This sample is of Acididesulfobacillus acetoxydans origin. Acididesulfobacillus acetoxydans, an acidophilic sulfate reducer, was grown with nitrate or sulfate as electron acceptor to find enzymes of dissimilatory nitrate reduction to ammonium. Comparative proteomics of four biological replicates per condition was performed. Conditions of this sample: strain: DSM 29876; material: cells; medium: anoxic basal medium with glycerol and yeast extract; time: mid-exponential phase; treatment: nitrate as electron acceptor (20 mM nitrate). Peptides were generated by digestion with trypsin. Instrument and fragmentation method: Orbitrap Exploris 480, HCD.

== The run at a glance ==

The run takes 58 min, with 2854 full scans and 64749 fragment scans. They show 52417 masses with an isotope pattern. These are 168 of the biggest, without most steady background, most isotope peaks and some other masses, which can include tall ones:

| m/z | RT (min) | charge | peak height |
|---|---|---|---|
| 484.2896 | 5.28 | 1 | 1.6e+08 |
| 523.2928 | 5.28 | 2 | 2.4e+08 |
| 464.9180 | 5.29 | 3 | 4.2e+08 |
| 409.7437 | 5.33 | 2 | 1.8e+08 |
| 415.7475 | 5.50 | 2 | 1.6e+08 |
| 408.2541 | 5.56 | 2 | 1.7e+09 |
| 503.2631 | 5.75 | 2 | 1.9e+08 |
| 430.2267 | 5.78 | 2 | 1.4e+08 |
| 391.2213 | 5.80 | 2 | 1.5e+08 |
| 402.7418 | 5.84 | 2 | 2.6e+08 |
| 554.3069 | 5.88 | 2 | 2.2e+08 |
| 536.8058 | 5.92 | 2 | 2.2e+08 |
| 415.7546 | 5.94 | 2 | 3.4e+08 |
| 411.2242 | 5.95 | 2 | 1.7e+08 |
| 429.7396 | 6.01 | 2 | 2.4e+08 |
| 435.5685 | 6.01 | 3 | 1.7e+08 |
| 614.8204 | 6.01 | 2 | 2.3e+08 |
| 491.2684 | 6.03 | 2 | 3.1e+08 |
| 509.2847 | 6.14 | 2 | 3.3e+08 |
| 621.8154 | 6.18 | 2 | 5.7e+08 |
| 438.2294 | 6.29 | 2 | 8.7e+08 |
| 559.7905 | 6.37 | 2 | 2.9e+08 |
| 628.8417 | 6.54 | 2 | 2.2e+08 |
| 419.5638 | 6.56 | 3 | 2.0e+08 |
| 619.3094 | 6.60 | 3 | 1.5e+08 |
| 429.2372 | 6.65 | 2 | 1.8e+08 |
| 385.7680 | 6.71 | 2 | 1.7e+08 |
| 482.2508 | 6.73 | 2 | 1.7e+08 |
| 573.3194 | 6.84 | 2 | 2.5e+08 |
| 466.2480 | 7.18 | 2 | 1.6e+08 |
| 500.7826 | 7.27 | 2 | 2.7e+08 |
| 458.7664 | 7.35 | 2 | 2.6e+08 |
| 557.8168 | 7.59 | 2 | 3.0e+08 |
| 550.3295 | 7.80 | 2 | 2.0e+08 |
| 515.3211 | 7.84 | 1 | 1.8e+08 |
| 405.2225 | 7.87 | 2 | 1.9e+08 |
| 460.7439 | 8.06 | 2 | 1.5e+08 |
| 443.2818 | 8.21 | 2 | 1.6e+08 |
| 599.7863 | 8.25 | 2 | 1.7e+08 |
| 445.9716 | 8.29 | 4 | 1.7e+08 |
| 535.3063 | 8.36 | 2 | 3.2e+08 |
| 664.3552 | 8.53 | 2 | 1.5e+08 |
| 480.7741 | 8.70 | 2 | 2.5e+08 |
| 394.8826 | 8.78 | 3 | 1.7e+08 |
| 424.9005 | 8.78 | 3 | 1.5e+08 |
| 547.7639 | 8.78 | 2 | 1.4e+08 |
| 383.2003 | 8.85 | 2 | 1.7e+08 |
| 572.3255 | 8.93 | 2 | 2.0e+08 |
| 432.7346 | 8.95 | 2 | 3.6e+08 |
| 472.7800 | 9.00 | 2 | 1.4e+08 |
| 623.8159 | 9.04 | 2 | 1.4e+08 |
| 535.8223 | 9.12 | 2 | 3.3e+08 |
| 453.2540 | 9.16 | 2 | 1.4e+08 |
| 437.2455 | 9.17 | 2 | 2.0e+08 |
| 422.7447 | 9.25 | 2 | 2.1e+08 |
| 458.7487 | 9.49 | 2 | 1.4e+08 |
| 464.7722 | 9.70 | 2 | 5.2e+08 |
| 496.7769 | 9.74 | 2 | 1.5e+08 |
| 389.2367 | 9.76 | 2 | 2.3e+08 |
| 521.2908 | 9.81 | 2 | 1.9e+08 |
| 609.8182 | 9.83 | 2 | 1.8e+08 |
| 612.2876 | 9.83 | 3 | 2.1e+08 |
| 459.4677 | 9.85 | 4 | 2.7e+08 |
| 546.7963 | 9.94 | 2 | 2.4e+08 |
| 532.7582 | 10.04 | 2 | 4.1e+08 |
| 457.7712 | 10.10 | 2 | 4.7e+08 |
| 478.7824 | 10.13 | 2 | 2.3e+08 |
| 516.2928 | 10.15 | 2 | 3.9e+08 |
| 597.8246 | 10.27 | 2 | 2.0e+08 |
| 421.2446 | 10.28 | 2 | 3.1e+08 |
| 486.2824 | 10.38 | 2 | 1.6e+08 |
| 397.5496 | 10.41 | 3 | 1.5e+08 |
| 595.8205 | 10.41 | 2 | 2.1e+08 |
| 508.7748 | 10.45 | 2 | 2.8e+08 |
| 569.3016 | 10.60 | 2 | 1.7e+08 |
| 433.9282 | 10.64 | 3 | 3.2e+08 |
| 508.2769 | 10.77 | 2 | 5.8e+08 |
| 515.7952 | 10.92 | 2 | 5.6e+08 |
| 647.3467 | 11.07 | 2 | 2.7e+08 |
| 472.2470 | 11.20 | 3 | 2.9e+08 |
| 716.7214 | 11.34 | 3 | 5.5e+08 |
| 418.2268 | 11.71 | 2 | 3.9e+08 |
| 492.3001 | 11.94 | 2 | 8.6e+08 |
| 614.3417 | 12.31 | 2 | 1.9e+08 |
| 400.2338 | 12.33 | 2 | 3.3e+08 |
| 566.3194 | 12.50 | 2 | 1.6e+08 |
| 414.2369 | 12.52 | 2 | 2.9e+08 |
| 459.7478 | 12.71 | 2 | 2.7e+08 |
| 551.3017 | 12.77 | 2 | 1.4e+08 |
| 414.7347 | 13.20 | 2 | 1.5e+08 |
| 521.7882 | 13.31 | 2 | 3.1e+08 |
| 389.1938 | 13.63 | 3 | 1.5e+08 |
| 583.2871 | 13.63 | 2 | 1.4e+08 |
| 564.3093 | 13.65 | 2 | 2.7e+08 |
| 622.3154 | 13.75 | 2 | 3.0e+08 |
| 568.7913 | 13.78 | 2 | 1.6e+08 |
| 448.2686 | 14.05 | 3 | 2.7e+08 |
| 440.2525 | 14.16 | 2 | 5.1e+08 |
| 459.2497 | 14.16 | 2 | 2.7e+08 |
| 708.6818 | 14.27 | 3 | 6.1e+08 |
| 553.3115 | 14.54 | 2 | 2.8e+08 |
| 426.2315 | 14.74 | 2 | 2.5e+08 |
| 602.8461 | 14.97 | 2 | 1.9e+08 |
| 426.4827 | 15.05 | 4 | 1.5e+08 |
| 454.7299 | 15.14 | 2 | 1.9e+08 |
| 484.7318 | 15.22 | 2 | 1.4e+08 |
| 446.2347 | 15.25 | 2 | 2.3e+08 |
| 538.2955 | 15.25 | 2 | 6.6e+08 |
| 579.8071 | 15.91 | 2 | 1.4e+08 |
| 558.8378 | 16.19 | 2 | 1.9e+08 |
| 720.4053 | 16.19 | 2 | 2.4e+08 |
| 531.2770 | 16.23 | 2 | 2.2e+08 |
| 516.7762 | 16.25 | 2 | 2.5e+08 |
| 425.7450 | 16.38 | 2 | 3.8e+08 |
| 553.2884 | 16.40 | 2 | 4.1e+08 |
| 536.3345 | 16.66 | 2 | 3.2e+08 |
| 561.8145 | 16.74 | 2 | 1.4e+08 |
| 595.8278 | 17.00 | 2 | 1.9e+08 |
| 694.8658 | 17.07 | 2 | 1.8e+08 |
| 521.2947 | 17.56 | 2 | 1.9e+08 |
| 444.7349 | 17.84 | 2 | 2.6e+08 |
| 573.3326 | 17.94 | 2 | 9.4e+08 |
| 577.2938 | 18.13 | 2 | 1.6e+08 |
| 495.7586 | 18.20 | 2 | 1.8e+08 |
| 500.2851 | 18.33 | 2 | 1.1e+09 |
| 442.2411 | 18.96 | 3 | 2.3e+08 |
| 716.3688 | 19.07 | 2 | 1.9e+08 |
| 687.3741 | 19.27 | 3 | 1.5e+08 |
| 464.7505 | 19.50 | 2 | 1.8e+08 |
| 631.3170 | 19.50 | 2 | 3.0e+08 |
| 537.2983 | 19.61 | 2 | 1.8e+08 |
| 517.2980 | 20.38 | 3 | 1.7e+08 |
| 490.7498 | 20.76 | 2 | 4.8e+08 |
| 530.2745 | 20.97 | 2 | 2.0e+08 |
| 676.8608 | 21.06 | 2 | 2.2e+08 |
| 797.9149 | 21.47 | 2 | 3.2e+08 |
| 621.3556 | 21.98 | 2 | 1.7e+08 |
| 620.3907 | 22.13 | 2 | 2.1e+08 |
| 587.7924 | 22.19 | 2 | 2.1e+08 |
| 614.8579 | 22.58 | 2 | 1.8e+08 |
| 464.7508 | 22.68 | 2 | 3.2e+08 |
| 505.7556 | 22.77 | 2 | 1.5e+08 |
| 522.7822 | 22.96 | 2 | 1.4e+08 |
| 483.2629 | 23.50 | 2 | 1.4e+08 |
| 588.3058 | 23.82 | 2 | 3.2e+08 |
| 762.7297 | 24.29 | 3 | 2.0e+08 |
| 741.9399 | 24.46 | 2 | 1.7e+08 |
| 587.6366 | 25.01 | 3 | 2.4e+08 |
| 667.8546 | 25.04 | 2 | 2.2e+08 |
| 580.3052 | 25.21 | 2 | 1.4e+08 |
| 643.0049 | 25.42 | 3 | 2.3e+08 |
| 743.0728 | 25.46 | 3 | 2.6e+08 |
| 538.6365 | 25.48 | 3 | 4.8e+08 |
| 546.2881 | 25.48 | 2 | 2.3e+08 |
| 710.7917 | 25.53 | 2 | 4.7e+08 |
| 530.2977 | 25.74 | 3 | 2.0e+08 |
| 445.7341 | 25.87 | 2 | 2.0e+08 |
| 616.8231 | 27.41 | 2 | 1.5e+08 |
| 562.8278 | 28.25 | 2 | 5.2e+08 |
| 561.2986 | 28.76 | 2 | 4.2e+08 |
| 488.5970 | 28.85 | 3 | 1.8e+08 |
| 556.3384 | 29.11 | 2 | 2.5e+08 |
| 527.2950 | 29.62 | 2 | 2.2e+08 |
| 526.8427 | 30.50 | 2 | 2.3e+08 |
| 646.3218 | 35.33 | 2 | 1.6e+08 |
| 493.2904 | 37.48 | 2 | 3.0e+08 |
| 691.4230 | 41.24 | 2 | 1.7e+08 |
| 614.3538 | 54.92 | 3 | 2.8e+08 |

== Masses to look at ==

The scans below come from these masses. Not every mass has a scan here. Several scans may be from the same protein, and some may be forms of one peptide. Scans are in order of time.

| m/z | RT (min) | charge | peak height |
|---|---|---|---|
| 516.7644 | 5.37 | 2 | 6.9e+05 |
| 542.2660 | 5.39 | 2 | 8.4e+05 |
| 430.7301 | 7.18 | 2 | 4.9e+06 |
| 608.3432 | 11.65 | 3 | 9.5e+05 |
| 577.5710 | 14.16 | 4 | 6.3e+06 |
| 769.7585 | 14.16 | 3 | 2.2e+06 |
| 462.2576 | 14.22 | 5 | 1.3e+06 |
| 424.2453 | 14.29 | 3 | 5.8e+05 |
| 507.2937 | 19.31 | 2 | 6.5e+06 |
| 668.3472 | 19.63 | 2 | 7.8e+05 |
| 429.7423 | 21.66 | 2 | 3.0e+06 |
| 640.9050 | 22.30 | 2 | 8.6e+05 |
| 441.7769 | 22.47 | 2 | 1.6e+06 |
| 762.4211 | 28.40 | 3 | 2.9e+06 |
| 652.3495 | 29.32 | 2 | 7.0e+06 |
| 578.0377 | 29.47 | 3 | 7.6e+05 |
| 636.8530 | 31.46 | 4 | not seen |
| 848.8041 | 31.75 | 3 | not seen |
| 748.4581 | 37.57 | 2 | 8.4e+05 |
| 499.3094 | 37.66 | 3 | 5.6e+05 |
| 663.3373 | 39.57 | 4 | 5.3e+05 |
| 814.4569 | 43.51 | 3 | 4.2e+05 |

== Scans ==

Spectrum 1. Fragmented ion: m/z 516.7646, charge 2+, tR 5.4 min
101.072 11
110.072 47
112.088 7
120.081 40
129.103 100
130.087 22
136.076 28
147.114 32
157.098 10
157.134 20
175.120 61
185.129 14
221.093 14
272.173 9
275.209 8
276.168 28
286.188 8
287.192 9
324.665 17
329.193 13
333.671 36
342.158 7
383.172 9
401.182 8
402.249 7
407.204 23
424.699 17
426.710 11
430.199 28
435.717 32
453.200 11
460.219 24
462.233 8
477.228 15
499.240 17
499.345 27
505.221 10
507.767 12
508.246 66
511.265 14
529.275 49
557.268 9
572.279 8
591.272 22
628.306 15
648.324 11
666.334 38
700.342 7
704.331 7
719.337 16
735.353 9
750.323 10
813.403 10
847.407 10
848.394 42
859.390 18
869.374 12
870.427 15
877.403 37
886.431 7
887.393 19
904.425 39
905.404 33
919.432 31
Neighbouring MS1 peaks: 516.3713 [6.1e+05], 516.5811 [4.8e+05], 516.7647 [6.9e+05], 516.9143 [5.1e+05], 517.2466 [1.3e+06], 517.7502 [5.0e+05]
Suggested sequence: IAGYAHESGK [very strong, 99%]
Source protein: GTPase Der (der, A0A8S0W3V3)
What each peak is:
110.07  H immonium
129.10  y1-H2O
130.09  y1-NH3
136.08  Y immonium
147.11  y1
157.13  a2
185.13  b2
424.70  y8²⁺
460.22  y9²⁺
508.25  precursor-NH3²⁺
557.27  y5
628.31  y6
848.39  y8
919.43  y9

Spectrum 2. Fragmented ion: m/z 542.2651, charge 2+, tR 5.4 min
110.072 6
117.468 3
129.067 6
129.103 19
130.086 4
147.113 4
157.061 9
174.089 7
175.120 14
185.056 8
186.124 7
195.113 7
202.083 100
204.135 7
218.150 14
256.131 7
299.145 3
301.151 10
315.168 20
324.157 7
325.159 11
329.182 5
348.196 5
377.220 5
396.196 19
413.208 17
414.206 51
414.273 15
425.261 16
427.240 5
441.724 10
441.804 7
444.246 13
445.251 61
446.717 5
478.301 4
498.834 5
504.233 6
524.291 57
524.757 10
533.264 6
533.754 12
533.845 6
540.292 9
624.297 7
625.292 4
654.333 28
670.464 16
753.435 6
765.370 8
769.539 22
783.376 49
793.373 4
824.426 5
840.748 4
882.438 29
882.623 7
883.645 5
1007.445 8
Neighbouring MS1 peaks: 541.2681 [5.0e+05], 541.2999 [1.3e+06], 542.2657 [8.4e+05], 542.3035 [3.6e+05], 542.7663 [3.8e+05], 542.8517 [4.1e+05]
Suggested sequence: SNVENDHIR [very strong, 99%]
Source protein: Arsenite methyltransferase (DEACI_1450, A0A8S0W856)
What each peak is:
110.07  H immonium
174.09  a2
175.12  y1
185.06  b2-NH3
202.08  b2
301.15  b3
425.26  y3
441.72  y7²⁺
533.26  precursor-H2O²⁺
533.75  precursor-NH3²⁺
540.29  y4
654.33  y5
765.37  y6-H2O
783.38  y6
882.44  y7

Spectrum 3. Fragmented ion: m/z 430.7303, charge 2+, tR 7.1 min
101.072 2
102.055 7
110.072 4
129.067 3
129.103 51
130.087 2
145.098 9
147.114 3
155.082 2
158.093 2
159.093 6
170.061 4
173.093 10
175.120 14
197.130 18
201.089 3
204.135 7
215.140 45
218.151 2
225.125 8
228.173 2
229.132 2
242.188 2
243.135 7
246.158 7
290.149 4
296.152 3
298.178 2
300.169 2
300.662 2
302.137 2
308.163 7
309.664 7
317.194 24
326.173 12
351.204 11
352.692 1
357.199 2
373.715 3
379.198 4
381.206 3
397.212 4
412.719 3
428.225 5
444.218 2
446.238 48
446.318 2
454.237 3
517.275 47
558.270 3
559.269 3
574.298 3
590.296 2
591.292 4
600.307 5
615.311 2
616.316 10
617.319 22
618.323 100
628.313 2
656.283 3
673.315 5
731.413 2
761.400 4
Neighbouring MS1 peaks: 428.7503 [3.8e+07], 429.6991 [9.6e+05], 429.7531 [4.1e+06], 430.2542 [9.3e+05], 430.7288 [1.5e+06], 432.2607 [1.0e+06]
Suggested sequence: ELTAEAAR [very strong, 99%]
Source protein: Protein MutL (DEACI_0130, A0A8S0WKN9)
What each peak is:
102.06  a1
145.10  internal-TA-CO
155.08  internal-TA-H2O
158.09  y1-NH3
173.09  internal-TA
175.12  y1
201.09  internal-AE
215.14  a2
225.13  b2-H2O
229.13  y2-NH3
243.14  b2
246.16  y2
300.17  y3-NH3
300.66  y6-H2O²⁺
302.14  internal-TAE
309.66  y6²⁺
317.19  y3
326.17  b3-H2O
357.20  y7-H2O²⁺
397.21  b4-H2O
428.23  y4-H2O
446.24  y4
517.28  y5
600.31  y6-H2O
618.32  y6
731.41  y7

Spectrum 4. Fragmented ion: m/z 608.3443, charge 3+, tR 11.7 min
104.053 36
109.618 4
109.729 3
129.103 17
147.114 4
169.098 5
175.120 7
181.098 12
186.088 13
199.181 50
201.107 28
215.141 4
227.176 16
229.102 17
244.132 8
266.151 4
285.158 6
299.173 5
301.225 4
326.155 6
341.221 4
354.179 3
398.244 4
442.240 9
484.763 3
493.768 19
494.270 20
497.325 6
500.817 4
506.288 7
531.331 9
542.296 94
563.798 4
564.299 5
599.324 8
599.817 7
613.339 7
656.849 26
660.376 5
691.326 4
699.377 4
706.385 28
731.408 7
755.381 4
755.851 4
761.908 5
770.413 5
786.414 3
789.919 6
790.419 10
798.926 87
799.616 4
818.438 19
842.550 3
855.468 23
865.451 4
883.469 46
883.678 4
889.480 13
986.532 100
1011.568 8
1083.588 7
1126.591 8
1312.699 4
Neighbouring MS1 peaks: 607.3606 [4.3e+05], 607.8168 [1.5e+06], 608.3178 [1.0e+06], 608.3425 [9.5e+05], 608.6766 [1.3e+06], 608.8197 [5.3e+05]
Suggested sequence: LLGQVSVDKPSSDRPPK [very strong, 99%]
Source protein: Threonylcarbamoyl-AMP synthase (DEACI_0371, A0A8S0WL05)
What each peak is:
129.10  y1-H2O
147.11  y1
186.09  internal-GQ
199.18  a2
227.18  b2
244.13  internal-DK
285.16  internal-GQV
299.17  internal-LGQ
341.22  y3
398.24  internal-LGQV
442.24  y8²⁺
497.33  y4
506.29  y9²⁺
563.80  y10²⁺
564.30  y10²⁺ M+1
613.34  y11²⁺
656.85  y12²⁺
699.38  y6
706.39  y13²⁺
761.91  y14-NH3²⁺
770.41  y14²⁺
786.41  y7
789.92  y15-H2O²⁺
790.42  b15²⁺
798.93  y15²⁺
855.47  y16²⁺
865.45  y8-H2O
883.47  y8
1011.57  y9
1126.59  y10
1312.70  y12
Probably mixed in: MPPASAEGTVVR, charge 2, m/z 607.82; its peaks: y1 175.12, b2 229.10, b3 326.16, y5 531.33, y6 660.38, y7 731.41, y8 818.44, y9 889.48, y10 986.53, y11 1083.59

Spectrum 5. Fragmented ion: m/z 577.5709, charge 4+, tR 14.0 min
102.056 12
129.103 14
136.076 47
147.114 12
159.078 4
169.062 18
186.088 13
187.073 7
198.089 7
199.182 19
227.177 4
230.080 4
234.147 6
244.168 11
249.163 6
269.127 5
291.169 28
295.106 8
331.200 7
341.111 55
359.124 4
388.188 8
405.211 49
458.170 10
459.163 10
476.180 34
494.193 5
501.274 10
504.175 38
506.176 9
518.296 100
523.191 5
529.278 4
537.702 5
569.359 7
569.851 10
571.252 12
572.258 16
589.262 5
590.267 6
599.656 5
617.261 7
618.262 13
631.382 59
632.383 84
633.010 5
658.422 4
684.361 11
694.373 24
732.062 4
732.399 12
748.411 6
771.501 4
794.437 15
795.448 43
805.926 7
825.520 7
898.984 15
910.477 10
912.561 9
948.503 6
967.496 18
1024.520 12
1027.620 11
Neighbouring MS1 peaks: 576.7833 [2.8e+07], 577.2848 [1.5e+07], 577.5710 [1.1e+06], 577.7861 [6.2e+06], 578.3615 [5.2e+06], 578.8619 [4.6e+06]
Compared with scan 4, the neutral mass is about 484.24 Da heavier. The peaks in common include scan 4's b2 and y1. Shifted by that mass, divided by the ion's charge: that scan's y8²⁺ to 684.36 (y13²⁺ here), y9²⁺ to 748.41 (y14²⁺ here), y10²⁺ to 805.93 (y15²⁺ here), y12²⁺ to 898.98 (y17²⁺ here), y13²⁺ to 948.50 (y18²⁺ here).
Suggested sequence: LLGQVSVDKPSSDRPPKAPGMK [strong, 90%]
Source protein: Threonylcarbamoyl-AMP synthase (DEACI_0371, A0A8S0WL05)
What each peak is:
129.10  y1-H2O
147.11  y1
199.18  a2
227.18  b2
599.66  y17³⁺
684.36  y13²⁺
694.37  y20³⁺
732.06  y21³⁺
748.41  y14²⁺
794.44  b8-H2O
805.93  y15²⁺
898.98  y17²⁺
948.50  y18²⁺
Probably mixed in: EGGDYIINGSK, charge 2, m/z 576.78; its peaks: b2 187.07, y2 234.15, y3 291.17, b4 359.12, y4 405.21, y5 518.30, y6 631.38

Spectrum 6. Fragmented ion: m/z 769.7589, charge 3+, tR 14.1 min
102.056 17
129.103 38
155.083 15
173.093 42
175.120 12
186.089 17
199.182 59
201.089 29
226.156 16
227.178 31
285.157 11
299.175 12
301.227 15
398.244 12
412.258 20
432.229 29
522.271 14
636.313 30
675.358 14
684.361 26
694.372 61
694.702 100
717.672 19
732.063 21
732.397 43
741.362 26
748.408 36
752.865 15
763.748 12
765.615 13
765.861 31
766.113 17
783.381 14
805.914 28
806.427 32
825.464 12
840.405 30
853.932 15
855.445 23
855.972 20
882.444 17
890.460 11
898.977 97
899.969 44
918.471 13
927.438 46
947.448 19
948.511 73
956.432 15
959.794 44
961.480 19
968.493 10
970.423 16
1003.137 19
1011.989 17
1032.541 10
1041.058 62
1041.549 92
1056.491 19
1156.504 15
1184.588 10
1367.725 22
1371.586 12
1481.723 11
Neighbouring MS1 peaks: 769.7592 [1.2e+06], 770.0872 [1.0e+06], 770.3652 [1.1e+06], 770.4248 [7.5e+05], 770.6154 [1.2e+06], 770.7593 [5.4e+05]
The same neutral mass as scan 5, at another charge and at about the same time. Shared peaks include scan 5's b2, y13²⁺, y14²⁺, y15²⁺, y17²⁺, y18²⁺, y20³⁺ and y21³⁺.
Suggested sequence: LLGQVSVDKPSSDRPPKAPGMK [strong, 90%]
Source protein: Threonylcarbamoyl-AMP synthase (DEACI_0371, A0A8S0WL05)
What each peak is:
129.10  y1-H2O
199.18  a2
227.18  b2
285.16  internal-GQV
299.18  internal-LGQ
398.24  internal-LGQV
412.26  b4
432.23  y4
675.36  y13-H2O²⁺
684.36  y13²⁺
694.37  y20³⁺
694.70  y20³⁺ M+1
732.06  y21³⁺
732.40  y21³⁺ M+1
748.41  y14²⁺
763.75  precursor-H2O³⁺
805.91  y15²⁺
825.46  y8
855.45  y16²⁺
890.46  y17-NH3²⁺
898.98  y17²⁺
948.51  y18²⁺
1032.54  y20-NH3²⁺
1041.06  y20²⁺
1367.73  y13
Probably mixed in: AEGSGRPAEDGESAGPKPAEKESGFNAFER, charge 4, m/z 770.11; its peaks: y1 175.12, b2 201.09, y4 522.27, y5 636.31, y6 783.38, y7 840.41, y8 927.44, b10 970.42, b15 1371.59

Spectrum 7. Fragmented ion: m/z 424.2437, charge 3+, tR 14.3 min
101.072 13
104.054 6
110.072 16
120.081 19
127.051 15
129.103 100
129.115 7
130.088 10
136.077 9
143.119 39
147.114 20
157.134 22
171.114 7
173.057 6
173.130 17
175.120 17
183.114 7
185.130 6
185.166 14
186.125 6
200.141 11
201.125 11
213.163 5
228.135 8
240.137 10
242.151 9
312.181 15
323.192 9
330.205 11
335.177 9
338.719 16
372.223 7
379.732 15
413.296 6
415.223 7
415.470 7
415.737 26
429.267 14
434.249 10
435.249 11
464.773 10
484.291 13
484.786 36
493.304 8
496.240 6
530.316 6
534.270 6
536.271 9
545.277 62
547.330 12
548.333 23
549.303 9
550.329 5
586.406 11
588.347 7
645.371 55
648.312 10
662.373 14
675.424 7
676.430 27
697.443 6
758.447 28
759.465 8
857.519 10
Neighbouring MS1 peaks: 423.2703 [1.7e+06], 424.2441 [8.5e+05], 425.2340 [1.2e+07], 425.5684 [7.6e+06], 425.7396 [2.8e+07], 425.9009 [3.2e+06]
Suggested sequence: GDLQVIGGVREK [very strong, 99%]
Source protein: Threonylcarbamoyl-AMP synthase (DEACI_0371, A0A8S0WL05)
What each peak is:
101.07  Q immonium
129.10  y1-H2O
129.12  R immonium
130.09  y1-NH3
147.11  y1
173.06  b2
228.14  internal-IGG
323.19  y6²⁺
379.73  y7²⁺
429.27  y8²⁺
484.29  y9-H2O²⁺
484.79  y9-NH3²⁺
496.24  b5-NH3
588.35  y5
645.37  y6
857.52  y8
Probably mixed in: GLKLVGMK, charge 2, m/z 423.27; its peaks: b2 171.11, y3 335.18, y4 434.25, y5 547.33, y6 675.42

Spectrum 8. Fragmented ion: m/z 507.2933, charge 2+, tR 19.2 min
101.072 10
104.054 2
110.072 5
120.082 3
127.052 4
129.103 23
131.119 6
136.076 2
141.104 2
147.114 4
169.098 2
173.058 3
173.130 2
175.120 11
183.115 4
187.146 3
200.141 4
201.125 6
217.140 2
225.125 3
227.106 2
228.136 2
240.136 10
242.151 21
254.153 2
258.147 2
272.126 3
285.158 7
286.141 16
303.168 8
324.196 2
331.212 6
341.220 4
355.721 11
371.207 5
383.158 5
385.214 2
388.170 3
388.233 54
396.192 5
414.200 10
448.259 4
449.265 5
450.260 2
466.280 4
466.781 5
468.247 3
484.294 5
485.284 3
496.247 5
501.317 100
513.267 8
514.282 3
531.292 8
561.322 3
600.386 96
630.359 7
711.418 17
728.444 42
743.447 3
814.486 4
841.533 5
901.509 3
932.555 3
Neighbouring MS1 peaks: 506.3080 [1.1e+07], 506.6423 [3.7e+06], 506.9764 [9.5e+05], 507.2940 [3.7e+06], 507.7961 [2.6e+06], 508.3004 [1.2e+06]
Against scan 7, this peptide measures about 257.14 Da lighter. Recurring here: scan 7's b2. Shifted by that mass: that scan's y5 to 331.21 (y3 here), y6 to 388.23 (y4 here), y8 to 600.39 (y6 here).
Suggested sequence: GDLQVIGGVR [very strong, 99%]
Source protein: Threonylcarbamoyl-AMP synthase (DEACI_0371, A0A8S0WL05)
What each peak is:
101.07  Q immonium
173.06  b2
175.12  y1
200.14  internal-QV-CO
228.14  internal-QV
242.15  internal-LQ
258.15  a3
286.14  b3
331.21  y3
341.22  internal-LQV
371.21  y4-NH3
388.23  y4
396.19  b4-H2O
414.20  b4
484.29  y5-NH3
496.25  b5-NH3
501.32  y5
513.27  b5
600.39  y6
711.42  y7-NH3
728.44  y7
841.53  y8
Probably mixed in: LSALVGEAVR, charge 2, m/z 507.80; its peaks: b2 201.13, y5 531.29, y6 630.36, y7 743.45, y8 814.49

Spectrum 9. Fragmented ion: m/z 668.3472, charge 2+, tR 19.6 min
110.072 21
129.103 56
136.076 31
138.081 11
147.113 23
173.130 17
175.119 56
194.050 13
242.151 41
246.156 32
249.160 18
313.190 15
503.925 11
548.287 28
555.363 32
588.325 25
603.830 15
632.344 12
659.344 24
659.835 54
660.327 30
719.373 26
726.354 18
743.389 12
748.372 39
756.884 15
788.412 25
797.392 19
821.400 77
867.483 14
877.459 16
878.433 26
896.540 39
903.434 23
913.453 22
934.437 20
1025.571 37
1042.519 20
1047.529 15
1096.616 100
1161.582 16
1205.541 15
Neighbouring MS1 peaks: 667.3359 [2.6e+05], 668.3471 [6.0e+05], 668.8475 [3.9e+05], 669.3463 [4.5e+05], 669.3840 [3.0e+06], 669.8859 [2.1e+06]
Suggested sequence: LYRDAEWLNR [very strong, 99%]
Source protein: GTPase Der (der, A0A8S0W3V3)
What each peak is:
136.08  Y immonium
175.12  y1
249.16  a2
548.29  b4
588.33  y4
659.34  precursor-H2O²⁺
659.84  precursor-NH3²⁺
748.37  b6
788.41  y6
903.43  y7
934.44  b7
1042.52  y8-NH3
1047.53  b8
1161.58  b9

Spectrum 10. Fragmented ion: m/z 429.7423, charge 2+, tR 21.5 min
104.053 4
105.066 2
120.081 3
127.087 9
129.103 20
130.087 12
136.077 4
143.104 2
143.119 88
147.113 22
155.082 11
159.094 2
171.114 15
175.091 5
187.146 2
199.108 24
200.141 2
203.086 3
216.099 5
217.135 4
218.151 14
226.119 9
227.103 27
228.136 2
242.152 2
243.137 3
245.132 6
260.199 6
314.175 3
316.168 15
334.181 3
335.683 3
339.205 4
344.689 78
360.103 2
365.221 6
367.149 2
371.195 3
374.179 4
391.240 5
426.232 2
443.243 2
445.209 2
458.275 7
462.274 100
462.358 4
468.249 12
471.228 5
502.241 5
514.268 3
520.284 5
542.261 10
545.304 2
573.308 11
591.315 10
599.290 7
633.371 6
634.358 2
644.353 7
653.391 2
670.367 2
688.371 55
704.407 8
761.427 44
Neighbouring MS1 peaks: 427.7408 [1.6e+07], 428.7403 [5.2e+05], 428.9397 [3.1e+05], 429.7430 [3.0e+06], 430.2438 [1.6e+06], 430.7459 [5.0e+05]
Suggested sequence: GLPEPFAK [very strong, 99%]
Source protein: Protein MutL (DEACI_0130, A0A8S0WKN9)
What each peak is:
120.08  F immonium
129.10  y1-H2O
130.09  y1-NH3
143.12  a2
147.11  y1
171.11  b2
199.11  internal-PE-CO
200.14  y2-H2O
217.14  internal-PF-CO
218.15  y2
227.10  internal-PE
245.13  internal-PF
316.17  internal-PFA
335.68  y6-H2O²⁺
344.69  y6²⁺
365.22  y3
445.21  internal-EPFA
462.27  y4
471.23  internal-PEPF
542.26  internal-PEPFA
573.31  y5-H2O
591.32  y5
688.37  y6

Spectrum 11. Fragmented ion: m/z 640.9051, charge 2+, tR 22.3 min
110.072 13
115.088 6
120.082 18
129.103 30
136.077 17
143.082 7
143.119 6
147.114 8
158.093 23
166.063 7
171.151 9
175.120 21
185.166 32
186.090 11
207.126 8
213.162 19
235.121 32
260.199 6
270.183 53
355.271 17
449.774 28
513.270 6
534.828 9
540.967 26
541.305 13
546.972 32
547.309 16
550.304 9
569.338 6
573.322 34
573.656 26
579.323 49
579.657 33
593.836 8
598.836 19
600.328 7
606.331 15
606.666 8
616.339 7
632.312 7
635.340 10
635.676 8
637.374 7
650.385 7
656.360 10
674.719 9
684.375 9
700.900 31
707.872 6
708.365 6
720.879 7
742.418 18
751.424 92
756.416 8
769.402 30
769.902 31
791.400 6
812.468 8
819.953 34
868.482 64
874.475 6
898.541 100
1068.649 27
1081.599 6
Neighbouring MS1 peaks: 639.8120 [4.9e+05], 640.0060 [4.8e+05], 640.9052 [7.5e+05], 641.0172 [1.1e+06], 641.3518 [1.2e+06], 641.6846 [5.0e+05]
Suggested sequence: VIGLPGDKIQIK [strong, 90%]
Source protein: Signal peptidase I (DEACI_2613, A0A8S0WGJ5)
What each peak is:
129.10  y1-H2O
147.11  y1
185.17  a2
213.16  b2
260.20  y2
270.18  b3
449.77  y8²⁺
534.83  y10²⁺
898.54  y8
1068.65  y10

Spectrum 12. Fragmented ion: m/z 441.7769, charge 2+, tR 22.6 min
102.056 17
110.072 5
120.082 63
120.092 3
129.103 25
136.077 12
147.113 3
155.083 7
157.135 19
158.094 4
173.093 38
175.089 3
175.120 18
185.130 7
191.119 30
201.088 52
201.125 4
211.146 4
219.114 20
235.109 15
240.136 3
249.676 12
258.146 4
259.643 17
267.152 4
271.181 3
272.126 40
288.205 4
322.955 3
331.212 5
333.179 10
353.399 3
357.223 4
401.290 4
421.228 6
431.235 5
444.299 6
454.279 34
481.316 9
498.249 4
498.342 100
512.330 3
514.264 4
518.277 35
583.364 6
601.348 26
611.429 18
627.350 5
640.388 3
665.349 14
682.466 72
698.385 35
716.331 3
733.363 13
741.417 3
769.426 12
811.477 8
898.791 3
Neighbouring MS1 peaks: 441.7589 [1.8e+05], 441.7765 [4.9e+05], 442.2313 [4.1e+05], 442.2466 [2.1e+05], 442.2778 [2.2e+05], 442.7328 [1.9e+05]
Suggested sequence: AEALPLIR [very strong, 99%]
Source protein: Threonylcarbamoyl-AMP synthase (DEACI_0371, A0A8S0WL05)
What each peak is:
102.06  E immonium
157.14  internal-AL-CO
158.09  y1-NH3
173.09  a2
175.12  y1
185.13  internal-AL
201.09  b2
211.15  internal-LP
249.68  y4²⁺
271.18  y2-NH3
272.13  b3
288.21  y2
401.29  y3
481.32  y4-NH3
498.34  y4
611.43  y5
682.47  y6

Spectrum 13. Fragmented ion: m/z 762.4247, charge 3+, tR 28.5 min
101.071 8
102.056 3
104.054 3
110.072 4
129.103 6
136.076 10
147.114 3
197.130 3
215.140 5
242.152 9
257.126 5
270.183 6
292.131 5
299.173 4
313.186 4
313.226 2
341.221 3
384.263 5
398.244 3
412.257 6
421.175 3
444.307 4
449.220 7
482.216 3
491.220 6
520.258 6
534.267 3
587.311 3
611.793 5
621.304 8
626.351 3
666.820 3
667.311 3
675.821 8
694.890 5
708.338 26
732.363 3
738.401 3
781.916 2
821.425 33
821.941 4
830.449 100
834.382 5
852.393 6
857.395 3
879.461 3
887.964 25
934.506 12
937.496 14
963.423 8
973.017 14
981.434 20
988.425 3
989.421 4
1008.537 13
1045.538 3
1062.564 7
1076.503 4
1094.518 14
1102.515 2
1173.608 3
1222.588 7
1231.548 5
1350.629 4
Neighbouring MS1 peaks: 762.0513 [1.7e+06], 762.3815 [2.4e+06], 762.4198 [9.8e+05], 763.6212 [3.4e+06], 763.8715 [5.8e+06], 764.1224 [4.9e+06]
Suggested sequence: VGIAAVDPSSPYTGGAILGDRIR [strong, 90%]
Source protein: ArgK protein (DEACI_1921, A0A8S0XWU0)
What each peak is:
129.10  a2
136.08  Y immonium
242.15  internal-GIA
270.18  b3
299.17  internal-GGAI
313.23  a4
341.22  b4
384.26  a5
412.26  b5
444.31  y3
626.35  b7
694.89  y13²⁺
738.40  y14²⁺
781.92  y15²⁺
821.94  y16-NH3²⁺
830.45  y16²⁺
879.46  b10-H2O
887.96  y17²⁺
937.50  y18²⁺
973.02  y19²⁺
1008.54  y20²⁺

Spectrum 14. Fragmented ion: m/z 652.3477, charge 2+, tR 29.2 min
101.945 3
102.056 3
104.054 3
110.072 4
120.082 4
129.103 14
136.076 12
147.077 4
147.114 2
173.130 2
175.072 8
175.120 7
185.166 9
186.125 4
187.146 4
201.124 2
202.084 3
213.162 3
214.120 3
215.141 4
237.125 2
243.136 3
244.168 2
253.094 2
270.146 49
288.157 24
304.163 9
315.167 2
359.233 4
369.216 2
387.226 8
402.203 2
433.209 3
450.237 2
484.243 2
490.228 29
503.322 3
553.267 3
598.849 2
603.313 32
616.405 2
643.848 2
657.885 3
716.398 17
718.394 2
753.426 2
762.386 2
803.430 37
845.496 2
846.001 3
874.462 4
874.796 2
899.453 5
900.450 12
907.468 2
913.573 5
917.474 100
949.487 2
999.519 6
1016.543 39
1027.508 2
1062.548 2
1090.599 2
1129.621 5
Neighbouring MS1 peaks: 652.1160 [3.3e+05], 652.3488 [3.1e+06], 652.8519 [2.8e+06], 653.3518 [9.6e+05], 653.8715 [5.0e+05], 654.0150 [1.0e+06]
Suggested sequence: SSLVNSLLGEER [very strong, 99%]
Source protein: GTPase Der (der, A0A8S0W3V3)
What each peak is:
102.06  E immonium
147.08  a2
173.13  internal-SL-CO
175.07  b2
175.12  y1
185.17  internal-LV-CO
186.13  internal-VN-CO
201.12  internal-SL
202.08  internal-NS
213.16  internal-LV
214.12  internal-VN
270.15  b3-H2O
288.16  b3
304.16  y2
315.17  internal-NSL
359.23  a4
369.22  b4-H2O
387.23  b4
433.21  y3
450.24  y8-H2O²⁺
484.24  b5-NH3
490.23  y4
603.31  y5
716.40  y6
803.43  y7
900.45  y8-NH3
917.47  y8
999.52  y9-NH3
1016.54  y9
1129.62  y10

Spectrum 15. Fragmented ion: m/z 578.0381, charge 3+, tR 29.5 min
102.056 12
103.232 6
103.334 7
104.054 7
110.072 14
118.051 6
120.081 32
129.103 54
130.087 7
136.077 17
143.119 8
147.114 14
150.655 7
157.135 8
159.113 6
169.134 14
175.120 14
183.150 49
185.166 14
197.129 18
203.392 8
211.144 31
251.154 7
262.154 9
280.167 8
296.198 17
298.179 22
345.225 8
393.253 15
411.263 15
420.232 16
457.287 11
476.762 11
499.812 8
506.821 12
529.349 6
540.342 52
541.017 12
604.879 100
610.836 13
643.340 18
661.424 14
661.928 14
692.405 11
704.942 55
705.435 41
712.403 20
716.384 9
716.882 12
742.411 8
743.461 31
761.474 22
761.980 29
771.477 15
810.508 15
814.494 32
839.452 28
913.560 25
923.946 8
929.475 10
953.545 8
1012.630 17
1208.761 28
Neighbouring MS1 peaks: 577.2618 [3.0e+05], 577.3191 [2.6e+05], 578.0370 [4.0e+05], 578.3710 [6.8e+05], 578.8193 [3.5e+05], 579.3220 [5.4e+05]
Suggested sequence: LPLSLPVVVAGNKVVAR [very strong, 99%]
Source protein: Protein MutL (DEACI_0130, A0A8S0WKN9)
What each peak is:
169.13  internal-PV-CO
175.12  y1
183.15  a2
197.13  internal-PV
211.14  b2
280.17  internal-PLS-H2O
296.20  internal-PVV
298.18  internal-PLS
345.23  y3
393.25  b4-H2O
411.26  b4
457.29  y9²⁺
506.82  y10²⁺
540.34  y16³⁺
604.88  y12²⁺
661.42  y13²⁺
661.93  y13²⁺ M+1
704.94  y14²⁺
743.46  y7
761.47  y15²⁺
761.98  y15²⁺ M+1
814.49  y8
913.56  y9
1012.63  y10
1208.76  y12

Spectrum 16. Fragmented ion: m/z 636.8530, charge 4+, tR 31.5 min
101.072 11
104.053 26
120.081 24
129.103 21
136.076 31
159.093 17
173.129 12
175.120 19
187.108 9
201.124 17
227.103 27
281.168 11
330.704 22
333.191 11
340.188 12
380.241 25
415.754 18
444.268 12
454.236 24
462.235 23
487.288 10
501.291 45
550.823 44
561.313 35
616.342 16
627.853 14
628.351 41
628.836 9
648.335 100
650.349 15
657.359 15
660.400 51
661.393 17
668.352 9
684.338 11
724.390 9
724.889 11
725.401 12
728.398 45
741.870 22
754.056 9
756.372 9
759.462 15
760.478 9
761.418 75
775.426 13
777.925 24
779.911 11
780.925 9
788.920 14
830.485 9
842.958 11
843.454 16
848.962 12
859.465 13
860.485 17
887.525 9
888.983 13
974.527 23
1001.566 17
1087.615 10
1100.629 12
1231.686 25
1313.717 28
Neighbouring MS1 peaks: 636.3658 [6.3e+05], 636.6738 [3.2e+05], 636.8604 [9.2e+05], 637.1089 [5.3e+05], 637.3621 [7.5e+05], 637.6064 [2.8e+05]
Suggested sequence: RHAPVVVAGNVMPELNVLSVESAR [very strong, 99%]
Source protein: Protein MutL (DEACI_0130, A0A8S0WKN9)
What each peak is:
104.05  M immonium
173.13  internal-LS-CO
175.12  y1
187.11  internal-SV
201.12  internal-LS
227.10  internal-PE
281.17  b5²⁺
330.70  b6²⁺
333.19  y3
340.19  internal-PEL
380.24  b7²⁺
415.75  b8²⁺
444.27  b9²⁺
462.24  y4
501.29  b10²⁺
550.82  b11²⁺
561.31  y5
616.34  b12²⁺
648.34  y6
657.36  y12²⁺
660.40  b6
759.46  b7
761.42  y7
842.96  b16²⁺
843.45  y8-NH3
860.49  y8
887.53  b9
974.53  y9
1001.57  b10
1087.62  y10
1100.63  b11
1231.69  b12
1313.72  y12

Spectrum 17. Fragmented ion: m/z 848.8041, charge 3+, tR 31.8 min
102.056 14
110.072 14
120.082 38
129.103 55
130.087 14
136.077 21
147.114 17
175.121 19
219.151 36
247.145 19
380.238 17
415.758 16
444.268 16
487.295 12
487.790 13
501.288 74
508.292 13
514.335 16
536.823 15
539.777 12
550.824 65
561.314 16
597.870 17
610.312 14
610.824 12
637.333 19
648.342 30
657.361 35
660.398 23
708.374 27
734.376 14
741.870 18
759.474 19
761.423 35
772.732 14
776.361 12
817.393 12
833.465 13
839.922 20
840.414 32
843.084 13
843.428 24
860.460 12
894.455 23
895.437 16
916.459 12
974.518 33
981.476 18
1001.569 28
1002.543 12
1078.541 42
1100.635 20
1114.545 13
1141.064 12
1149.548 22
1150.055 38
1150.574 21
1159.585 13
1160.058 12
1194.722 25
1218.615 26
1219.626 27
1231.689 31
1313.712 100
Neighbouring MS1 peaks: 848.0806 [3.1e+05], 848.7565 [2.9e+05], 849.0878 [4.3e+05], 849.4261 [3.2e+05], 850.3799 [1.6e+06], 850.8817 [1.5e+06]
The same neutral mass as scan 16, in a different charge state and at about the same time. Shared peaks include scan 16's b11²⁺, b12, y1, y6, y7, y9, y12 and y12²⁺.
Suggested sequence: RHAPVVVAGNVMPELNVLSVESAR [strong, 90%]
Source protein: Protein MutL (DEACI_0130, A0A8S0WKN9)
What each peak is:
102.06  E immonium
110.07  H immonium
175.12  y1
380.24  b7²⁺
415.76  b8²⁺
444.27  b9²⁺
501.29  b10²⁺
550.82  b11²⁺
648.34  y6
657.36  y12²⁺
660.40  b6
759.47  b7
761.42  y7
974.52  y9
1001.57  b10
1100.64  b11
1231.69  b12
1313.71  y12

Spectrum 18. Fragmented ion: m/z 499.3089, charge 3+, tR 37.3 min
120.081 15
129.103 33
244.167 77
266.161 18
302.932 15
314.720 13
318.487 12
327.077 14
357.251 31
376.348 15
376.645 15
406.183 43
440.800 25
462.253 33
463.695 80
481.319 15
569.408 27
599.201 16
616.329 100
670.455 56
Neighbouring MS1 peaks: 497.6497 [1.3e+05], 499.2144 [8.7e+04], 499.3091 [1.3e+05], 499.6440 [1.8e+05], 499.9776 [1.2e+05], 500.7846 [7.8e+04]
Suggested sequence: KFWPGPLTLVLPK [very strong, 99%]
Source protein: Threonylcarbamoyl-AMP synthase (DEACI_0371, A0A8S0WL05)
What each peak is:
120.08  F immonium
129.10  y1-H2O
244.17  y2
357.25  y3
440.80  y8²⁺
462.25  b3
569.41  y5
616.33  b5
670.46  y6

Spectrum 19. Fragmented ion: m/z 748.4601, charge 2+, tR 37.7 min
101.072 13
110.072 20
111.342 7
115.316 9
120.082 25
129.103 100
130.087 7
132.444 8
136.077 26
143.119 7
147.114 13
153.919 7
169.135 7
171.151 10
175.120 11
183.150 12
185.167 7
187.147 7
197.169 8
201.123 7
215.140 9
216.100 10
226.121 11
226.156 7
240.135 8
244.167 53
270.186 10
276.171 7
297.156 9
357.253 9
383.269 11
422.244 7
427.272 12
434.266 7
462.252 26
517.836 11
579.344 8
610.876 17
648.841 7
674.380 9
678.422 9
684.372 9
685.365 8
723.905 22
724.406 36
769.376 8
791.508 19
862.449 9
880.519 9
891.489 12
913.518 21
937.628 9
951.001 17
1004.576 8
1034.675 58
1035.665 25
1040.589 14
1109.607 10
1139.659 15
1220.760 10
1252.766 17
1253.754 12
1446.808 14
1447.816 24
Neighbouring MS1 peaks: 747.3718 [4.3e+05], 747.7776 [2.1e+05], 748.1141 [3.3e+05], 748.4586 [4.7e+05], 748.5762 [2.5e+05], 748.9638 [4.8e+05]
Same neutral mass as scan 18, at another charge and at about the same time. Recurring here: scan 18's b3, y2 and y3.
Suggested sequence: KFWPGPLTLVLPK [very strong, 99%]
Source protein: Threonylcarbamoyl-AMP synthase (DEACI_0371, A0A8S0WL05)
What each peak is:
120.08  F immonium
129.10  y1-H2O
130.09  y1-NH3
147.11  y1
226.16  y2-H2O
244.17  y2
276.17  b2
357.25  y3
383.27  y7-H2O²⁺
462.25  b3
517.84  y10²⁺
610.88  y11²⁺
1034.68  y10
1040.59  b9
1139.66  b10
1220.76  y11
1252.77  b11

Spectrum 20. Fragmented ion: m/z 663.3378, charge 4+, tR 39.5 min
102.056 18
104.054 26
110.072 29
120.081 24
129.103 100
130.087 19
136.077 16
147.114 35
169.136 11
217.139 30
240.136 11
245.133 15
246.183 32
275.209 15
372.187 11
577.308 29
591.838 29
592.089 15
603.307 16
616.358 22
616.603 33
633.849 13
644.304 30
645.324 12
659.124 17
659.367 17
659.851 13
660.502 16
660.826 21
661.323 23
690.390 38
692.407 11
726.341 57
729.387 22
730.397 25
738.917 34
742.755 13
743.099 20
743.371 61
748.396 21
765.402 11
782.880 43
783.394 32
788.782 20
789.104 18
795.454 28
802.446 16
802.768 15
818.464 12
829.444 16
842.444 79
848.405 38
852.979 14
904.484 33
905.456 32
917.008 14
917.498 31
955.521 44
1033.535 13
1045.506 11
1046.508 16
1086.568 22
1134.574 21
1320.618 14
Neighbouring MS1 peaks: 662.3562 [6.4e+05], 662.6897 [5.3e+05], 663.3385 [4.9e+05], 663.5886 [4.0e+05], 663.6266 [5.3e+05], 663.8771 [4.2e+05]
Suggested sequence: AVDRSDVVLMLMDATEGVTEQDKK [very strong, 99%]
Source protein: GTPase Der (der, A0A8S0W3V3)
What each peak is:
102.06  E immonium
104.05  M immonium
129.10  y1-H2O
130.09  y1-NH3
147.11  y1
275.21  y2
372.19  b7²⁺
603.31  y11²⁺
644.30  b6
660.83  y12²⁺
661.32  y12²⁺ M+1
726.34  y13²⁺
743.37  b7
748.40  y6
782.88  y14²⁺
829.44  y7-H2O
842.44  b8
848.41  y15²⁺
904.48  y8
955.52  b9
1033.54  y9
1086.57  b10
1134.57  y10
1320.62  y12

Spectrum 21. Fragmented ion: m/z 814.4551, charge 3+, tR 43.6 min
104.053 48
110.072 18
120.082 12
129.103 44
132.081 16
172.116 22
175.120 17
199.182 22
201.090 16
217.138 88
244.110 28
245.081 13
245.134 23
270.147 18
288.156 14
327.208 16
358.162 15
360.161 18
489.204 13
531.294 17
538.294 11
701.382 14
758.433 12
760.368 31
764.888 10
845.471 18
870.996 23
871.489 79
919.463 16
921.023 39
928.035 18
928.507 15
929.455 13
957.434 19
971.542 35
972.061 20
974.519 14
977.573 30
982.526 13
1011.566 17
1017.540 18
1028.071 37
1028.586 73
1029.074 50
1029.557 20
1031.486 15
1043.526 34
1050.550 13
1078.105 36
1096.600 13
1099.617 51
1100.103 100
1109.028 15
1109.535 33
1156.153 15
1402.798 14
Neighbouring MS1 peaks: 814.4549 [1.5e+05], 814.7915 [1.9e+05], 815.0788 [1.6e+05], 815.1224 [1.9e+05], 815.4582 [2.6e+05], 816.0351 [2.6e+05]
Suggested sequence: SSLVNSLLGEERVIVSNIPGTTR [strong, 90%]
Source protein: GTPase Der (der, A0A8S0W3V3)
What each peak is:
175.12  y1
270.15  b3-H2O
288.16  b3
531.29  y5
701.38  b7
758.43  y7
871.00  y16²⁺
871.49  b9
982.53  b10-H2O
1028.07  y19²⁺

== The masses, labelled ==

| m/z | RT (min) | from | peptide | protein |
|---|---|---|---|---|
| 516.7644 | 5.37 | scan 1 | IAGYAHESGK | der |
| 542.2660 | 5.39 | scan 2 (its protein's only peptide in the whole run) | SNVENDHIR | Arsenite methyltransferase (A0A8S0W856) (rests on one peptide) |
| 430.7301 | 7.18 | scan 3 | ELTAEAAR | Protein MutL (A0A8S0WKN9) |
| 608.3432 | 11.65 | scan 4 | LLGQVSVDKPSSDRPPK | Threonylcarbamoyl-AMP synthase (A0A8S0WL05) |
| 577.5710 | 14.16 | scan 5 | LLGQVSVDKPSSDRPPKAPGMK | Threonylcarbamoyl-AMP synthase (A0A8S0WL05) |
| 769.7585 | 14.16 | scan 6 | LLGQVSVDKPSSDRPPKAPGMK | Threonylcarbamoyl-AMP synthase (A0A8S0WL05) |
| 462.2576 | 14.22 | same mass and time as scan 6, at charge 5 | LLGQVSVDKPSSDRPPKAPGMK | Threonylcarbamoyl-AMP synthase (A0A8S0WL05) |
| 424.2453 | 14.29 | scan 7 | GDLQVIGGVREK | Threonylcarbamoyl-AMP synthase (A0A8S0WL05) |
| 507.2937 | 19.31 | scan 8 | GDLQVIGGVR | Threonylcarbamoyl-AMP synthase (A0A8S0WL05) |
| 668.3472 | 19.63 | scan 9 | LYRDAEWLNR | der |
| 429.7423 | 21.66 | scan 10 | GLPEPFAK | Protein MutL (A0A8S0WKN9) |
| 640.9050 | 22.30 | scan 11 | VIGLPGDKIQIK | Signal peptidase I (A0A8S0WGJ5) |
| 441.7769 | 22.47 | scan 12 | AEALPLIR | Threonylcarbamoyl-AMP synthase (A0A8S0WL05) |
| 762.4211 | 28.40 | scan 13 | VGIAAVDPSSPYTGGAILGDRIR | ArgK protein (A0A8S0XWU0) |
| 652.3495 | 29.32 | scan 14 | SSLVNSLLGEER | der |
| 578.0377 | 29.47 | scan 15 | LPLSLPVVVAGNKVVAR | Protein MutL (A0A8S0WKN9) |
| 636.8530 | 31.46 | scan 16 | RHAPVVVAGNVMPELNVLSVESAR | Protein MutL (A0A8S0WKN9) |
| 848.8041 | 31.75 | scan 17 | RHAPVVVAGNVMPELNVLSVESAR | Protein MutL (A0A8S0WKN9) |
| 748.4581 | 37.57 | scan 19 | KFWPGPLTLVLPK | Threonylcarbamoyl-AMP synthase (A0A8S0WL05) |
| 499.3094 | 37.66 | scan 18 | KFWPGPLTLVLPK | Threonylcarbamoyl-AMP synthase (A0A8S0WL05) |
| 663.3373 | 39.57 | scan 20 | AVDRSDVVLMLMDATEGVTEQDKK | der |
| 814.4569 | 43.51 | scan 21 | SSLVNSLLGEERVIVSNIPGTTR | der |

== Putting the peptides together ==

- Scans 1, 9, 14, 20 and 21: 5 peptides of GTPase Der (der, A0A8S0W3V3). These scans cover residues 44-53, 194-216 and 259-292 of its 445 residues.
- Scans 3, 10, 15, 16 and 17: 4 peptides of Protein MutL (DEACI_0130, A0A8S0WKN9). These scans cover residues 83-90, 148-164, 173-196 and 280-287 of its 469 residues.
- Scans 4, 5, 6, 7, 8, 12, 18 and 19: 6 peptides of Threonylcarbamoyl-AMP synthase (DEACI_0371, A0A8S0WL05). These scans cover residues 74-81, 93-105, 209-230 and 238-249 of its 353 residues.